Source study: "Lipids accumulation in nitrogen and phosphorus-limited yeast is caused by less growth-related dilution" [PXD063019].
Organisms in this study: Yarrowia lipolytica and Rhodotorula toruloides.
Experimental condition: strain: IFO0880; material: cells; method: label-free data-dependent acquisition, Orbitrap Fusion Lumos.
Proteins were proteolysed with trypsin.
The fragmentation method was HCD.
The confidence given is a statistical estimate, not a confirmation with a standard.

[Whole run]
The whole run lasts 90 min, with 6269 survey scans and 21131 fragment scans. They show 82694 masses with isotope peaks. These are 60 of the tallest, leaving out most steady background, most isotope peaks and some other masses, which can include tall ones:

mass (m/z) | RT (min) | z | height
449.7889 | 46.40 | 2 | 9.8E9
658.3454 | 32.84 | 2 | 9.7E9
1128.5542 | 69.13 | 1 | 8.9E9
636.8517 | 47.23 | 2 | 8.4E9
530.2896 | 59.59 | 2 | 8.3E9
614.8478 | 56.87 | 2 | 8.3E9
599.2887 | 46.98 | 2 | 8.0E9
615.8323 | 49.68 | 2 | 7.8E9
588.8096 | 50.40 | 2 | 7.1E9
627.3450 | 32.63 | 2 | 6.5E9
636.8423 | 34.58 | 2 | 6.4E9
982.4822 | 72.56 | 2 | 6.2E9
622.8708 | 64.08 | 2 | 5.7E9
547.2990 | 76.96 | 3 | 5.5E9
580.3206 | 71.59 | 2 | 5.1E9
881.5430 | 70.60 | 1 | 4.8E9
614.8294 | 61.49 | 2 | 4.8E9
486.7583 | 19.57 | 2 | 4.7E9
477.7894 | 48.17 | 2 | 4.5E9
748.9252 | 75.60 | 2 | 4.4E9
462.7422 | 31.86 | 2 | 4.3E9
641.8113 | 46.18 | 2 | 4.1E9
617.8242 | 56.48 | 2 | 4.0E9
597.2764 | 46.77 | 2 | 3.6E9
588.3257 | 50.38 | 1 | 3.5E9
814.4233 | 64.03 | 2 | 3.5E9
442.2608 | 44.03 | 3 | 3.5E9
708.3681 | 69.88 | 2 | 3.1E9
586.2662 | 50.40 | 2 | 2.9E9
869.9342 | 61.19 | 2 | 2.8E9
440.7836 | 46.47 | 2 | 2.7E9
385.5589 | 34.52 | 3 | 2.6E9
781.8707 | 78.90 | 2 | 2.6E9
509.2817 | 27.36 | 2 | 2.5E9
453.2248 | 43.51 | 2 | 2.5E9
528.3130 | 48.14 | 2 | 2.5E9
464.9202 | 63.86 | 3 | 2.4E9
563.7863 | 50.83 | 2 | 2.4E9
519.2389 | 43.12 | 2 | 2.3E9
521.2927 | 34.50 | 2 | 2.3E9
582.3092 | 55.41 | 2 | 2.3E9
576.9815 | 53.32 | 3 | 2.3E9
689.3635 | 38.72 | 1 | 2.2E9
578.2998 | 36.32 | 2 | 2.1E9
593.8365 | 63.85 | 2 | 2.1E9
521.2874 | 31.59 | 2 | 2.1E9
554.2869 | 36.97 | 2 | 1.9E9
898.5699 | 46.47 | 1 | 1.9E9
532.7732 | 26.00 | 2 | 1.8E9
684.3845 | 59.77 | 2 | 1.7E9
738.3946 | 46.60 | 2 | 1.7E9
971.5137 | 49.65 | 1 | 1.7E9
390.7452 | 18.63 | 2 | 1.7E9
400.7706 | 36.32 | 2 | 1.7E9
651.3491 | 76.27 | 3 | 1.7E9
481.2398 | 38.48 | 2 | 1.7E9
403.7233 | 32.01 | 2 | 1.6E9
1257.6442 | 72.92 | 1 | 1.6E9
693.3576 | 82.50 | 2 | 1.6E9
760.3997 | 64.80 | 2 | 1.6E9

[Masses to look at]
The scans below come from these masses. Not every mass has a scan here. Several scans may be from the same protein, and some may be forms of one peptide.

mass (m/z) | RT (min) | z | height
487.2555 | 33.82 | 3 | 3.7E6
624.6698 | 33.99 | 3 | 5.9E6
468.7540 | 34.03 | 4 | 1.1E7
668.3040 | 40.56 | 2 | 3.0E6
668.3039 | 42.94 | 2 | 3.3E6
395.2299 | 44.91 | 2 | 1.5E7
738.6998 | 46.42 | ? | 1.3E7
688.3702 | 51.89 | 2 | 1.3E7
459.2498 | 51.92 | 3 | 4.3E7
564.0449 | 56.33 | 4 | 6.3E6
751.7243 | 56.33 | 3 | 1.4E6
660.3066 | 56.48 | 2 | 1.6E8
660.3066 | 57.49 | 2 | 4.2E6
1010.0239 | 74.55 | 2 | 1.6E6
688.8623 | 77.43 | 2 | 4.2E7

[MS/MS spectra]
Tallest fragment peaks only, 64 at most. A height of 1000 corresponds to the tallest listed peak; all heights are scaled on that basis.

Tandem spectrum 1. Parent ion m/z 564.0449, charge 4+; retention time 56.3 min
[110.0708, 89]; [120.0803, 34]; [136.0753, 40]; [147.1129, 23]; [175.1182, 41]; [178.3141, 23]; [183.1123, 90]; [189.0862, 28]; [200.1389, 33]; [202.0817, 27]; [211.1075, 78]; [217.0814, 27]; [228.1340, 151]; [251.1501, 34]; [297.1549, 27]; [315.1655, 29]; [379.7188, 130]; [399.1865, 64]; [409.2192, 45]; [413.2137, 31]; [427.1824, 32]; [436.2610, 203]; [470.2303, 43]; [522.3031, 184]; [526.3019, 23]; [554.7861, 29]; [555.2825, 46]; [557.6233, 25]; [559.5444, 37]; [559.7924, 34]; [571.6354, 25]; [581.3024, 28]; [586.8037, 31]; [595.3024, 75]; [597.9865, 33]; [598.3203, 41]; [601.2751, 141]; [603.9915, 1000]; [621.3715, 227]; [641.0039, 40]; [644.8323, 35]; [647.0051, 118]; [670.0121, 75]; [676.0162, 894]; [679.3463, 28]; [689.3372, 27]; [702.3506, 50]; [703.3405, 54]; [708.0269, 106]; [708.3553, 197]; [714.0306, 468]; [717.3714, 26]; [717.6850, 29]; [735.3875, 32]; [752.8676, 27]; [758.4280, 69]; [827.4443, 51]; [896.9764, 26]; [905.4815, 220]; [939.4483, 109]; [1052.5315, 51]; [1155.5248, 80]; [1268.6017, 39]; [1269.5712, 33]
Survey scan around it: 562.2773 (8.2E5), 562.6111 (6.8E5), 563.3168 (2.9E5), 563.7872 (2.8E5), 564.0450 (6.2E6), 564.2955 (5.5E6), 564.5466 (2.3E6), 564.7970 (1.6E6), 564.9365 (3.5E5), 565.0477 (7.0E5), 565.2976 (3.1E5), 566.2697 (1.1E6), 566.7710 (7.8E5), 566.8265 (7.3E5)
Match: LNSEPSRPSLGEDLHVIYAR [99%]
Assigned peaks: H immonium = 110.0708; Y immonium = 136.0753; y1 = 175.1182; int. SE-CO = 189.0862; a2 = 200.1389; int. NS = 202.0817; b2-NH3 = 211.1075; int. SE = 217.0814; b2 = 228.1340; int. LH = 251.1501; b3-H2O = 297.1549; b3 = 315.1655; y6(2+) = 379.7188; y3 = 409.2192; b4-NH3 = 427.1824; y7(2+) = 436.2610; y4 = 522.3031; precursor-H2O(4+) = 559.5444; precursor-NH3(4+) = 559.7924; y15(3+) = 571.6354; y10(2+) = 586.8037; y16(3+) = 603.9915; y5 = 621.3715; y17(3+) = 647.0051; b18(3+) = 670.0121; y18(3+) = 676.0162; y19(3+) = 714.0306; y13(2+) = 735.3875; y6 = 758.4280; y16-NH3(2+) = 896.9764; y16(2+) = 905.4815

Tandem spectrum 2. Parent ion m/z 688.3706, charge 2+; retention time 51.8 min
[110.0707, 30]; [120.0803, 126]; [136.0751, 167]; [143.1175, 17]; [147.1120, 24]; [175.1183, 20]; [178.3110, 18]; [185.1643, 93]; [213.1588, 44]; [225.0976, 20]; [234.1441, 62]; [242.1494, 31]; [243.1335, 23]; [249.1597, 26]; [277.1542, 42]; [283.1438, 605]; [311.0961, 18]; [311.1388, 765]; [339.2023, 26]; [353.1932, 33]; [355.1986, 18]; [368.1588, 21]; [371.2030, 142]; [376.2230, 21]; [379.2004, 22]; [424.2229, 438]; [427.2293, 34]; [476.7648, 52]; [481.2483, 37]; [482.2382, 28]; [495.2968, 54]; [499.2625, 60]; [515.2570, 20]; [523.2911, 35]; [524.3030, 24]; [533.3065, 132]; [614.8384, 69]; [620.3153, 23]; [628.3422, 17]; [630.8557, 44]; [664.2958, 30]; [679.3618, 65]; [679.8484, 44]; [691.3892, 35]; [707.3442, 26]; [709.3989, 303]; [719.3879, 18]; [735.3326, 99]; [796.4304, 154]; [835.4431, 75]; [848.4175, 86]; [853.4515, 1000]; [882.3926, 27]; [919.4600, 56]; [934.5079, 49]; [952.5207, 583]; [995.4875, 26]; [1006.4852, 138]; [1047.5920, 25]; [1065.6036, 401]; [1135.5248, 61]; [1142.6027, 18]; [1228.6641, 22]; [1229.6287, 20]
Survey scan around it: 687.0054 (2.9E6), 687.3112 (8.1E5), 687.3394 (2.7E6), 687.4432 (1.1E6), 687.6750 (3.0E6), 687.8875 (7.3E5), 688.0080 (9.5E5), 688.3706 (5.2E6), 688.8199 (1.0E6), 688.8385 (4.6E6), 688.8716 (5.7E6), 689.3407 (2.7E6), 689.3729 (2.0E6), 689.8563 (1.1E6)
Match: FYLVGSPIQHSK [99%]
Assigned peaks: H immonium = 110.0707; F immonium = 120.0803; Y immonium = 136.0751; y1 = 147.1120; int. LV-CO = 185.1643; int. LV = 213.1588; int. HS = 225.0976; y2 = 234.1441; int. YL-CO = 249.1597; int. YL = 277.1542; a2 = 283.1438; b2 = 311.1388; int. PIQ = 339.2023; y3-H2O = 353.1932; y6(2+) = 355.1986; y3 = 371.2030; int. YLV = 376.2230; b3 = 424.2229; y8(2+) = 427.2293; y9(2+) = 476.7648; y4-H2O = 481.2483; y4-NH3 = 482.2382; a4 = 495.2968; y4 = 499.2625; b4 = 523.2911; y10-H2O(2+) = 524.3030; y10(2+) = 533.3065; y11(2+) = 614.8384; precursor-H2O(2+) = 679.3618; y6-H2O = 691.3892; y6 = 709.3989; y7 = 796.4304; y8-H2O = 835.4431; y8 = 853.4515; y9-H2O = 934.5079; y9 = 952.5207; y10-H2O = 1047.5920; y10 = 1065.6036; b10 = 1142.6027; y11 = 1228.6641; b11 = 1229.6287
Likely also present: GALESALAEEQMK (2+, m/z 688.84): b3 = 242.1494; y5 = 664.2958; y6 = 735.3326; y7 = 848.4175; y8 = 919.4600; y9 = 1006.4852; y10 = 1135.5248

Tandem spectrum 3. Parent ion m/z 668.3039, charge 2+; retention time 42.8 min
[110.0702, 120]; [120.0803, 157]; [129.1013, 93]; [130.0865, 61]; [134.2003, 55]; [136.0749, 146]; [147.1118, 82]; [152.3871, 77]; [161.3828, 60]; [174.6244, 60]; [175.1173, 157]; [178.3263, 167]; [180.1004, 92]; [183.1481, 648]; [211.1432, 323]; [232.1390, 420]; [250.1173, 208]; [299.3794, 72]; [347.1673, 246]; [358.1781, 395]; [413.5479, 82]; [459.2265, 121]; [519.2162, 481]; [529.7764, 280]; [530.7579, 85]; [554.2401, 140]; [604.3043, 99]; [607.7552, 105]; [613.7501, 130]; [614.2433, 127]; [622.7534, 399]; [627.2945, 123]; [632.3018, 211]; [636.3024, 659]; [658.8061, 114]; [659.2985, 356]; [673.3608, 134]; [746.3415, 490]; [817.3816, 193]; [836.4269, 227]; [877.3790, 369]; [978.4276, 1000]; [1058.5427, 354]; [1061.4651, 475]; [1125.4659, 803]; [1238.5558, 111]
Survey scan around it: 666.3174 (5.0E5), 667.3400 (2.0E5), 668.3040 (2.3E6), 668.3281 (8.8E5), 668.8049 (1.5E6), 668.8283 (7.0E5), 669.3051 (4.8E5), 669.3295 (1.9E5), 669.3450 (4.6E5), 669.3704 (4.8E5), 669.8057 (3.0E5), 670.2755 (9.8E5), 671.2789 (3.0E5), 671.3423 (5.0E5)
Match: PLM[+15.9949]TMNIGDDGR [99%]
Assigned peaks: y1 = 175.1173; a2 = 183.1481; b2 = 211.1432; y2 = 232.1390; y3 = 347.1673; b3 = 358.1781; b4 = 459.2265; y5 = 519.2162; y6 = 632.3018; precursor-CH4SO(2+) = 636.3024; precursor-H2O(2+) = 659.2985; y7 = 746.3415; b7 = 817.3816; y8 = 877.3790; y9 = 978.4276; y10-CH4SO = 1061.4651; y10 = 1125.4659; y11 = 1238.5558

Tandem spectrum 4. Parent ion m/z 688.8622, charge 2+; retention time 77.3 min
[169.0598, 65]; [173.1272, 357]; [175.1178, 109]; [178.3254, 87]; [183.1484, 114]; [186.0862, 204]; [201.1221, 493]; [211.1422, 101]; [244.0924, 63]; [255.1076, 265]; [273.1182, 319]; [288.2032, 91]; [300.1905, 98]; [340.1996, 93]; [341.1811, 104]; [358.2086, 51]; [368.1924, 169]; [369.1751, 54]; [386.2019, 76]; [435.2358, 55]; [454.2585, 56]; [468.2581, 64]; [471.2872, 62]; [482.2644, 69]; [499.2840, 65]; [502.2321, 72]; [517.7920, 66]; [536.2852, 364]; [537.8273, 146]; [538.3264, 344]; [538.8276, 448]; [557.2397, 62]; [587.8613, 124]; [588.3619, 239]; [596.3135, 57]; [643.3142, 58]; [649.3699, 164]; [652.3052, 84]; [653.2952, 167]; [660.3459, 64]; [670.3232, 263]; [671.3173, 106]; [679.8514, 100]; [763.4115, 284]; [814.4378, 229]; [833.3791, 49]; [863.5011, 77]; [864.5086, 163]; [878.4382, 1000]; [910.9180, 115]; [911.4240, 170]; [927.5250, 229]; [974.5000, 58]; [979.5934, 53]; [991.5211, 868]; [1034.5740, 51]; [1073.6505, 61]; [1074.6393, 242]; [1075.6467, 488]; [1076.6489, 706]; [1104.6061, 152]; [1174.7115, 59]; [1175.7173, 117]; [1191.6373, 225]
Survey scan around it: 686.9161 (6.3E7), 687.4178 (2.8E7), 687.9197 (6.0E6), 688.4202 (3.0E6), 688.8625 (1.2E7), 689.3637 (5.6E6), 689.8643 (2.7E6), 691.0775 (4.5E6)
Match: ANSLLDNLTM[+15.9949]LR [99%]
Assigned peaks: b2-NH3 = 169.0598; int. SL-CO = 173.1272; y1 = 175.1178; b2 = 186.0862; int. SL = 201.1221; b3-H2O = 255.1076; b3 = 273.1182; y2 = 288.2032; a4 = 358.2086; b4-H2O = 368.1924; b4-NH3 = 369.1751; b4 = 386.2019; y3 = 435.2358; b5-NH3 = 482.2644; b5 = 499.2840; y4 = 536.2852; y5 = 649.3699; precursor-H2O(2+) = 679.8514; y6 = 763.4115; y7-CH4SO = 814.4378; y7 = 878.4382; y8-CH4SO = 927.5250; y8-NH3 = 974.5000; y8 = 991.5211; y9 = 1104.6061; y10 = 1191.6373

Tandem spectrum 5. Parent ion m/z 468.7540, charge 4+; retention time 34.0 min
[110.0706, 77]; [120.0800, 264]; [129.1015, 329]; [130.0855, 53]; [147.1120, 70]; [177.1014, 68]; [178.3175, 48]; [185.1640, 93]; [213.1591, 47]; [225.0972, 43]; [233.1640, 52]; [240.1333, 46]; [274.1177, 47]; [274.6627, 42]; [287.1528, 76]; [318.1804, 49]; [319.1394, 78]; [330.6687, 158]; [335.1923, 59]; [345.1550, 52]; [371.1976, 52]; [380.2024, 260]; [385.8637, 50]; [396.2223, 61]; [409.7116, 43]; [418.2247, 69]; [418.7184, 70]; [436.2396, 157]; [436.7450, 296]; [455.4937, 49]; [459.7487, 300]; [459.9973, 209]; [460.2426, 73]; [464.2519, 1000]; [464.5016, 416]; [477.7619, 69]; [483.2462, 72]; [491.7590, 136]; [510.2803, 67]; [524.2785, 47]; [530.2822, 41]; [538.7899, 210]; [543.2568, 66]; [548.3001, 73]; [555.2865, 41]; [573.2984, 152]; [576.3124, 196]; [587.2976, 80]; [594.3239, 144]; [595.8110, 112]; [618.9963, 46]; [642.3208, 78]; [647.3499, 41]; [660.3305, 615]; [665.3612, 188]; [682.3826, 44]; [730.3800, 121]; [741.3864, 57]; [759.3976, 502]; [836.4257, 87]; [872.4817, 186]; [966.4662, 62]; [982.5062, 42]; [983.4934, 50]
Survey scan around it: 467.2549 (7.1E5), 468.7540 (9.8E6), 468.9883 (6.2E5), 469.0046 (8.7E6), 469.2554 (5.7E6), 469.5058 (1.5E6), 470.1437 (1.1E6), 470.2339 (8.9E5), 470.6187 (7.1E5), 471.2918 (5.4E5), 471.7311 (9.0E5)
Match: QGVKPTANGFIVSHTSTK [99%]
Assigned peaks: H immonium = 110.0706; F immonium = 120.0800; y1-H2O = 129.1015; y1-NH3 = 130.0855; y1 = 147.1120; int. IV-CO = 185.1640; int. IV = 213.1591; int. SH = 225.0972; y5(2+) = 287.1528; int. GFI = 318.1804; int. NGF = 319.1394; y6(2+) = 330.6687; y3 = 335.1923; y7-H2O(2+) = 371.1976; y7(2+) = 380.2024; b4-NH3 = 396.2223; y4-H2O = 418.2247; b9-NH3(2+) = 418.7184; y4 = 436.2396; y8(2+) = 436.7450; precursor-H2O(4+) = 464.2519; precursor-NH3(4+) = 464.5016; b10-H2O(2+) = 491.7590; y9(2+) = 510.2803; y10(2+) = 538.7899; b11-H2O(2+) = 548.3001; y5-H2O = 555.2865; y5 = 573.2984; y11-NH3(2+) = 587.2976; b6-NH3 = 594.3239; y11(2+) = 595.8110; y6-H2O = 642.3208; y6 = 660.3305; b7-NH3 = 665.3612; b7 = 682.3826; y14(2+) = 730.3800; y7-H2O = 741.3864; y7 = 759.3976; b9-NH3 = 836.4257; y8 = 872.4817; b10-H2O = 982.5062; b10-NH3 = 983.4934

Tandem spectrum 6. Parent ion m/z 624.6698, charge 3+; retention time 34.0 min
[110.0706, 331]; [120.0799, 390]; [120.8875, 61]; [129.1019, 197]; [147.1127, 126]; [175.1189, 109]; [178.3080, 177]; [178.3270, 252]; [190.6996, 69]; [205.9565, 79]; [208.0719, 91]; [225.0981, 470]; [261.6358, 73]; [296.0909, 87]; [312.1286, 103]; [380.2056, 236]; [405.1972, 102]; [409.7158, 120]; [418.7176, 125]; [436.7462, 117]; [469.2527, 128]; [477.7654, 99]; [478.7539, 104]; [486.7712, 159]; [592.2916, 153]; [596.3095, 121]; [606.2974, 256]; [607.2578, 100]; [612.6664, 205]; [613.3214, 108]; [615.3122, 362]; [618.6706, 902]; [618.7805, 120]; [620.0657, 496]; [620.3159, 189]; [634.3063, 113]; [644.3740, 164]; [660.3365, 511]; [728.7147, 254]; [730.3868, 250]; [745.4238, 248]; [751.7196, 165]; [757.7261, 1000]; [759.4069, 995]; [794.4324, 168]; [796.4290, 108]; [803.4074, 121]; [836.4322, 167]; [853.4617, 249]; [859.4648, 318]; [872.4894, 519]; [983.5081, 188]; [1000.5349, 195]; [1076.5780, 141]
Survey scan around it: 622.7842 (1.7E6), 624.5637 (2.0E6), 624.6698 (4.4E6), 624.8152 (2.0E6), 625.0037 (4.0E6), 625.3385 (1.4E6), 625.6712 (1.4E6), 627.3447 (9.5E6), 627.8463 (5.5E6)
Same neutral mass as scan 5, in a different charge state and at about the same time. Recurring here: scan 5's y1, y6, y7, y7(2+), y8, y8(2+) and y14(2+).
Match: QGVKPTANGFIVSHTSTK [90%]
Assigned peaks: H immonium = 110.0706; F immonium = 120.0799; y1-H2O = 129.1019; y1 = 147.1127; int. SH = 225.0981; y7(2+) = 380.2056; b9-NH3(2+) = 418.7176; y8(2+) = 436.7462; precursor-H2O(3+) = 618.6706; y6 = 660.3365; y14(2+) = 730.3868; y7 = 759.4069; y15(2+) = 794.4324; b8 = 796.4290; b9-NH3 = 836.4322; b9 = 853.4617; y8 = 872.4894; b10-NH3 = 983.5081; b10 = 1000.5349; y10 = 1076.5780

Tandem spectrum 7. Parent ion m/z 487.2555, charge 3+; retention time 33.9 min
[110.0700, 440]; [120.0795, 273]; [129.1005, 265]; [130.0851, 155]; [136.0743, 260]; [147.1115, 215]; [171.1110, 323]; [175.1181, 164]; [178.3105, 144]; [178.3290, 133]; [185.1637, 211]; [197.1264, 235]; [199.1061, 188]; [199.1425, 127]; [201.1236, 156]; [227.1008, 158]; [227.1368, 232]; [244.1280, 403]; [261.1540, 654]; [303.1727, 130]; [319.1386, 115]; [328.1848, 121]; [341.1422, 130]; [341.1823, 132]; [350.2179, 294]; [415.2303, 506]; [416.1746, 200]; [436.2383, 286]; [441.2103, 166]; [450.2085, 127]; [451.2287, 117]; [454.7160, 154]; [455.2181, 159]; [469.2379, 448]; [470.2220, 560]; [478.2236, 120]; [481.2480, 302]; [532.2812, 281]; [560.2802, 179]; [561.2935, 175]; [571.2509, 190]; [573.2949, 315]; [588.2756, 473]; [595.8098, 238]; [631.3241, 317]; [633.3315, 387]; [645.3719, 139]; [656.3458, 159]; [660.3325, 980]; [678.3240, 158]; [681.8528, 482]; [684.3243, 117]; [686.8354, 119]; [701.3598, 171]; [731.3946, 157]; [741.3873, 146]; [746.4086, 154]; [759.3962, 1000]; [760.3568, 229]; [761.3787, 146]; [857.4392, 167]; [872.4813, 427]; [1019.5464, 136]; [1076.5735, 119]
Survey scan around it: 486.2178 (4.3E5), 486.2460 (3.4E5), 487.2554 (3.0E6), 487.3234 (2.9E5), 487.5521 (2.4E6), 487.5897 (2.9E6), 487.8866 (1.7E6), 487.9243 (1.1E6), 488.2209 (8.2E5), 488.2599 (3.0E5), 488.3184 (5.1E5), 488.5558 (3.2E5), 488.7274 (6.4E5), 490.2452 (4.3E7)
Compared with scan 5, the neutral mass is about 412.24 Da lighter. Shared peaks include that scan's y1, y4, y5, y6, y7, y8 and y11(2+).
Match: PTANGFIVSHTSTK [99%]
Assigned peaks: H immonium = 110.0700; F immonium = 120.0795; y1-H2O = 129.1005; y1-NH3 = 130.0851; y1 = 147.1115; a2 = 171.1110; b2 = 199.1061; int. NGF = 319.1386; y4 = 436.2383; b5 = 441.2103; precursor-H2O(3+) = 481.2480; a6 = 560.2802; b6-NH3 = 571.2509; y5 = 573.2949; b6 = 588.2756; y11(2+) = 595.8098; y12(2+) = 631.3241; y6 = 660.3325; y13(2+) = 681.8528; b7-NH3 = 684.3243; b7 = 701.3598; y7-H2O = 741.3873; y7 = 759.3962; y8 = 872.4813; y9 = 1019.5464; y10 = 1076.5735

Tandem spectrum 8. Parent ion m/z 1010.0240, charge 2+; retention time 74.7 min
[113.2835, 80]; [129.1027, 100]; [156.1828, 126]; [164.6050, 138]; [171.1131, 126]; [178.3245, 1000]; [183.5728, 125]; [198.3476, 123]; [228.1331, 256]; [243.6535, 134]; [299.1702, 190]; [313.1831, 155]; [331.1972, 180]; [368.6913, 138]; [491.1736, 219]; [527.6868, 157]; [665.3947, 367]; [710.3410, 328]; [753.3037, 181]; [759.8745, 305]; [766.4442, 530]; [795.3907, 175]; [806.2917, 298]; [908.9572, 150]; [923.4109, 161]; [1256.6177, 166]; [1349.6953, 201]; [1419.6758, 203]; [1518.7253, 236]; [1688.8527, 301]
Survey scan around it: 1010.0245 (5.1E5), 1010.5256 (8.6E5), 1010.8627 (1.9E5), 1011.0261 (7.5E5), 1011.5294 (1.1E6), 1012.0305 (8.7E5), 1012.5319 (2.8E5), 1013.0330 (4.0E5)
Match: TPTKPQIPDYDYVAVQLA [90%]
Assigned peaks: a2 = 171.1131; int. AVQ = 299.1702; y3 = 331.1972; int. PDYD = 491.1736; int. PTKPQI = 665.3947; b12(2+) = 710.3410; int. PDYDYV = 753.3037; b13(2+) = 759.8745; b7 = 766.4442; b14(2+) = 795.3907; b16(2+) = 908.9572; b11 = 1256.6177; b12 = 1419.6758; b15 = 1688.8527

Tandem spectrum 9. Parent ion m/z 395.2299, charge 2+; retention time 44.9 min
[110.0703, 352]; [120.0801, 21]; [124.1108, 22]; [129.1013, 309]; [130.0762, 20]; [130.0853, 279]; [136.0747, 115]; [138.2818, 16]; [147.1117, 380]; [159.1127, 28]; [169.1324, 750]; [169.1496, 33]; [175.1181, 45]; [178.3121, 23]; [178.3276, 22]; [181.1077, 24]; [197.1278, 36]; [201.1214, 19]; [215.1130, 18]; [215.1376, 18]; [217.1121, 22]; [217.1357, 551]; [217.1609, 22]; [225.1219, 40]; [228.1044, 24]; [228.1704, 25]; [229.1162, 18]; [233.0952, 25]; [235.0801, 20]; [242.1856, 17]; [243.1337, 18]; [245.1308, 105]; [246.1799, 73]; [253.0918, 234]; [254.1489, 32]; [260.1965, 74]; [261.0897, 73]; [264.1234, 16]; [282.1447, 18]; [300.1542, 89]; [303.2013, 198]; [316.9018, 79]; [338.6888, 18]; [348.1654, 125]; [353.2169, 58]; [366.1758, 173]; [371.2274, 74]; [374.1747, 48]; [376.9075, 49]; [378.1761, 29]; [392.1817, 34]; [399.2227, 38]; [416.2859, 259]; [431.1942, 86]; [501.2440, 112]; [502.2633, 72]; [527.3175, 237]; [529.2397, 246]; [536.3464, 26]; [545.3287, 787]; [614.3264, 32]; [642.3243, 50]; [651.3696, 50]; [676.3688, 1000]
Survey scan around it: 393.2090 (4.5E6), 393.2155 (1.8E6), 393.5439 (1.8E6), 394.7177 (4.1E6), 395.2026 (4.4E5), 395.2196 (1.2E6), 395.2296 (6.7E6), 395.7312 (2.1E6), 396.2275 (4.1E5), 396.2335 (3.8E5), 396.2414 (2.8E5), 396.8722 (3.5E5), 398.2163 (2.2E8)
Match: LMELGVK [90%]
Assigned peaks: y1-H2O = 129.1013; y1-NH3 = 130.0853; y1 = 147.1117; int. EL-CO = 215.1376; a2 = 217.1357; int. EL-H2O = 225.1219; y2-H2O = 228.1704; int. ME-CO = 233.0952; int. EL = 243.1337; b2 = 245.1308; y2 = 246.1799; int. ME = 261.0897; int. ELG-H2O = 282.1447; int. ELG = 300.1542; y3 = 303.2013; y6(2+) = 338.6888; b3 = 374.1747; int. ELGV = 399.2227; y4 = 416.2859; int. MELG = 431.1942; y5-H2O = 527.3175; y5 = 545.3287; y6 = 676.3688

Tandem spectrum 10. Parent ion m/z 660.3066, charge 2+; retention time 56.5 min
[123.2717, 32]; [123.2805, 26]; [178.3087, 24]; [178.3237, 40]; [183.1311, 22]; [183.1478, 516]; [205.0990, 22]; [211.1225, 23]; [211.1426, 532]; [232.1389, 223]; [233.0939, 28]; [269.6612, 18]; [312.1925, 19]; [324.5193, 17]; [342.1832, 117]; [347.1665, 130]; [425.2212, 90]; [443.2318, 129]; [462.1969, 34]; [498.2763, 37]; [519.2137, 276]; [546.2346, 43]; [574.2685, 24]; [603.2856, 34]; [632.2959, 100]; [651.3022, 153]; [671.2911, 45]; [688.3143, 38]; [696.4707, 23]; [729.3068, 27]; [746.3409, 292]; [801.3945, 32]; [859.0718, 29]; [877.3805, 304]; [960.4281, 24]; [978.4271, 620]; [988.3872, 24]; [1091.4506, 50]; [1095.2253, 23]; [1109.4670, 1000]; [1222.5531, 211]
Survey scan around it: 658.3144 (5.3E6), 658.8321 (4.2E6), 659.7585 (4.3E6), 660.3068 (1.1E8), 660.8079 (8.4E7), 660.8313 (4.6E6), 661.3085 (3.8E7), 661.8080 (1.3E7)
Against scan 3, the neutral mass is about 15.99 Da lighter. Recurring here: scan 3's b2, y2, y3, y5, y6, y7, y8 and y9. Shifted by that mass: scan 3's b3 to 342.1832, b4 to 443.2318, b7 to 801.3945, y10 to 1109.4670, y11 to 1222.5531.
Match: PLMTMNIGDDGR [99%]
Assigned peaks: a2 = 183.1478; int. MT-CO = 205.0990; b2 = 211.1426; y2 = 232.1389; int. MT = 233.0939; b3 = 342.1832; y3 = 347.1665; b4-H2O = 425.2212; b4 = 443.2318; y4 = 462.1969; y5 = 519.2137; y10-H2O(2+) = 546.2346; b5 = 574.2685; y6 = 632.2959; precursor-H2O(2+) = 651.3022; b6-NH3 = 671.2911; b6 = 688.3143; y7-NH3 = 729.3068; y7 = 746.3409; b7 = 801.3945; y8 = 877.3805; y9-H2O = 960.4281; y9 = 978.4271; y10-H2O = 1091.4506; y10 = 1109.4670; y11 = 1222.5531

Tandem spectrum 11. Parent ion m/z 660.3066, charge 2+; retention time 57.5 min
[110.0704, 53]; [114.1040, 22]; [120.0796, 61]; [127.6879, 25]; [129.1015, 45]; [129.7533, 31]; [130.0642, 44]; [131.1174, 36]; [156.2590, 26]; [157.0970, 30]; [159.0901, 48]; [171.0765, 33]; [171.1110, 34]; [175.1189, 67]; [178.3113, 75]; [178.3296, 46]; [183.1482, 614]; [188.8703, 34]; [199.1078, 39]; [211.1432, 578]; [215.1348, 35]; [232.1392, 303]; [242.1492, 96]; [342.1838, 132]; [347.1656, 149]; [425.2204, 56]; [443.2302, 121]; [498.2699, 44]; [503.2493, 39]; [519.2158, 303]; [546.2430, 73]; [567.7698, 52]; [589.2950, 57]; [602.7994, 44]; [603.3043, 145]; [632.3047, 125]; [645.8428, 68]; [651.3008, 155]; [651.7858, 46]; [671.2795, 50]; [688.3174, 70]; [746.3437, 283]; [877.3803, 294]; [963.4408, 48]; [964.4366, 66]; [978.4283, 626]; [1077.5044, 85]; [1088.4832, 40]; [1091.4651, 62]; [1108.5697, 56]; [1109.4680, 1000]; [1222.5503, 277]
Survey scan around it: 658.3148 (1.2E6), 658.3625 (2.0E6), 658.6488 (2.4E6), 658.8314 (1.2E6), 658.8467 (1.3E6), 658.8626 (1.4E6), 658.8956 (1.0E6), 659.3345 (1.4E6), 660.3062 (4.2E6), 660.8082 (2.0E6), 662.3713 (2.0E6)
Same precursor as scan 10. The peaks in common include scan 10's y3, y5, y6, y7, y8, y9, y10 and y11.
Match: PLMTMNIGDDGR [99%]
Assigned peaks: int. IG = 171.1110; y1 = 175.1189; a2 = 183.1482; b2 = 211.1432; y2 = 232.1392; b3 = 342.1838; y3 = 347.1656; b4-H2O = 425.2204; b4 = 443.2302; y5 = 519.2158; y6 = 632.3047; precursor-H2O(2+) = 651.3008; precursor-NH3(2+) = 651.7858; b6-NH3 = 671.2795; b6 = 688.3174; y7 = 746.3437; y8 = 877.3803; y9 = 978.4283; b10 = 1088.4832; y10-H2O = 1091.4651; y10 = 1109.4680; y11 = 1222.5503

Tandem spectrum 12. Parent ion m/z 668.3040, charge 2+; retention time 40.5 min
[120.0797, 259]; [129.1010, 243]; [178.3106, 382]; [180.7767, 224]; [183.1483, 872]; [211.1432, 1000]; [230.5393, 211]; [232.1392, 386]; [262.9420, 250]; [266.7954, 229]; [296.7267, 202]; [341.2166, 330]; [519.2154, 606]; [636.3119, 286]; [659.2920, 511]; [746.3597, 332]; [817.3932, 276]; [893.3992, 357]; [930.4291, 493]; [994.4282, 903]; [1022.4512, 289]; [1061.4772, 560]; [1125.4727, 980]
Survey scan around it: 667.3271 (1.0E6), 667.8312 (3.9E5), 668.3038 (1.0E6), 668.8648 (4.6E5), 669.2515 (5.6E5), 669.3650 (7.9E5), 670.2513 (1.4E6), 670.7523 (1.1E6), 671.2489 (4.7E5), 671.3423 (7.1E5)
Same precursor as scan 3, but 2 min earlier. A modification may sit on another residue here, which would move the fragments between the two sites. Recurring here: scan 3's b2, b7, y2, y5 and y10.
Match: PLMTM[+15.9949]NIGDDGR [85%]
Assigned peaks: a2 = 183.1483; b2 = 211.1432; y2 = 232.1392; y5 = 519.2154; precursor-H2O(2+) = 659.2920; b7 = 817.3932; y9-CH4SO = 930.4291; y9 = 994.4282; y10 = 1125.4727

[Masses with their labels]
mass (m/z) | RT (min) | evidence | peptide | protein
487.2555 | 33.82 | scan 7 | PTANGFIVSHTSTK | Pentafunctional AROM polypeptide (A0A0K3CEP5)
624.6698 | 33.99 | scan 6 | QGVKPTANGFIVSHTSTK | Pentafunctional AROM polypeptide (A0A0K3CEP5)
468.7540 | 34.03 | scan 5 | QGVKPTANGFIVSHTSTK | Pentafunctional AROM polypeptide (A0A0K3CEP5)
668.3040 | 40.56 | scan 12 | PLMTM[+15.9949]NIGDDGR | Pentafunctional AROM polypeptide (A0A0K3CEP5)
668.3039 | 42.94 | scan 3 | PLM[+15.9949]TMNIGDDGR | Pentafunctional AROM polypeptide (A0A0K3CEP5)
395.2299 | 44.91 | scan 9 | LMELGVK | Pentafunctional AROM polypeptide (A0A0K3CEP5)
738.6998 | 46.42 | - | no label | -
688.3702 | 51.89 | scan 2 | FYLVGSPIQHSK | Pentafunctional AROM polypeptide (A0A0K3CEP5)
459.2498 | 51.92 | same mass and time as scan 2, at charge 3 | FYLVGSPIQHSK | Pentafunctional AROM polypeptide (A0A0K3CEP5)
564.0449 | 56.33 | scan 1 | LNSEPSRPSLGEDLHVIYAR | Pentafunctional AROM polypeptide (A0A0K3CEP5)
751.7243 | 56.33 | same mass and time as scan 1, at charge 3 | LNSEPSRPSLGEDLHVIYAR | Pentafunctional AROM polypeptide (A0A0K3CEP5)
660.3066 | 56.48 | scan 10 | PLMTMNIGDDGR | Pentafunctional AROM polypeptide (A0A0K3CEP5)
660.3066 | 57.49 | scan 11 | PLMTMNIGDDGR | Pentafunctional AROM polypeptide (A0A0K3CEP5)
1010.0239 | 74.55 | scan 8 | TPTKPQIPDYDYVAVQLA | Pentafunctional AROM polypeptide (A0A0K3CEP5)
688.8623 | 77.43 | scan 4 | ANSLLDNLTM[+15.9949]LR | Pentafunctional AROM polypeptide (A0A0K3CEP5)

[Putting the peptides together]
- Scans 1, 2, 3, 4, 5, 6, 7, 8, 9, 10, 11 and 12: 8 peptides of Pentafunctional AROM polypeptide (FGENESH: predicted gene_5.443, A0A0K3CEP5). These scans cover residues 1012-1031, 1057-1074, 1146-1163, 1197-1203, 1270-1281, 1291-1302 and 1347-1358 of its 1635 residues.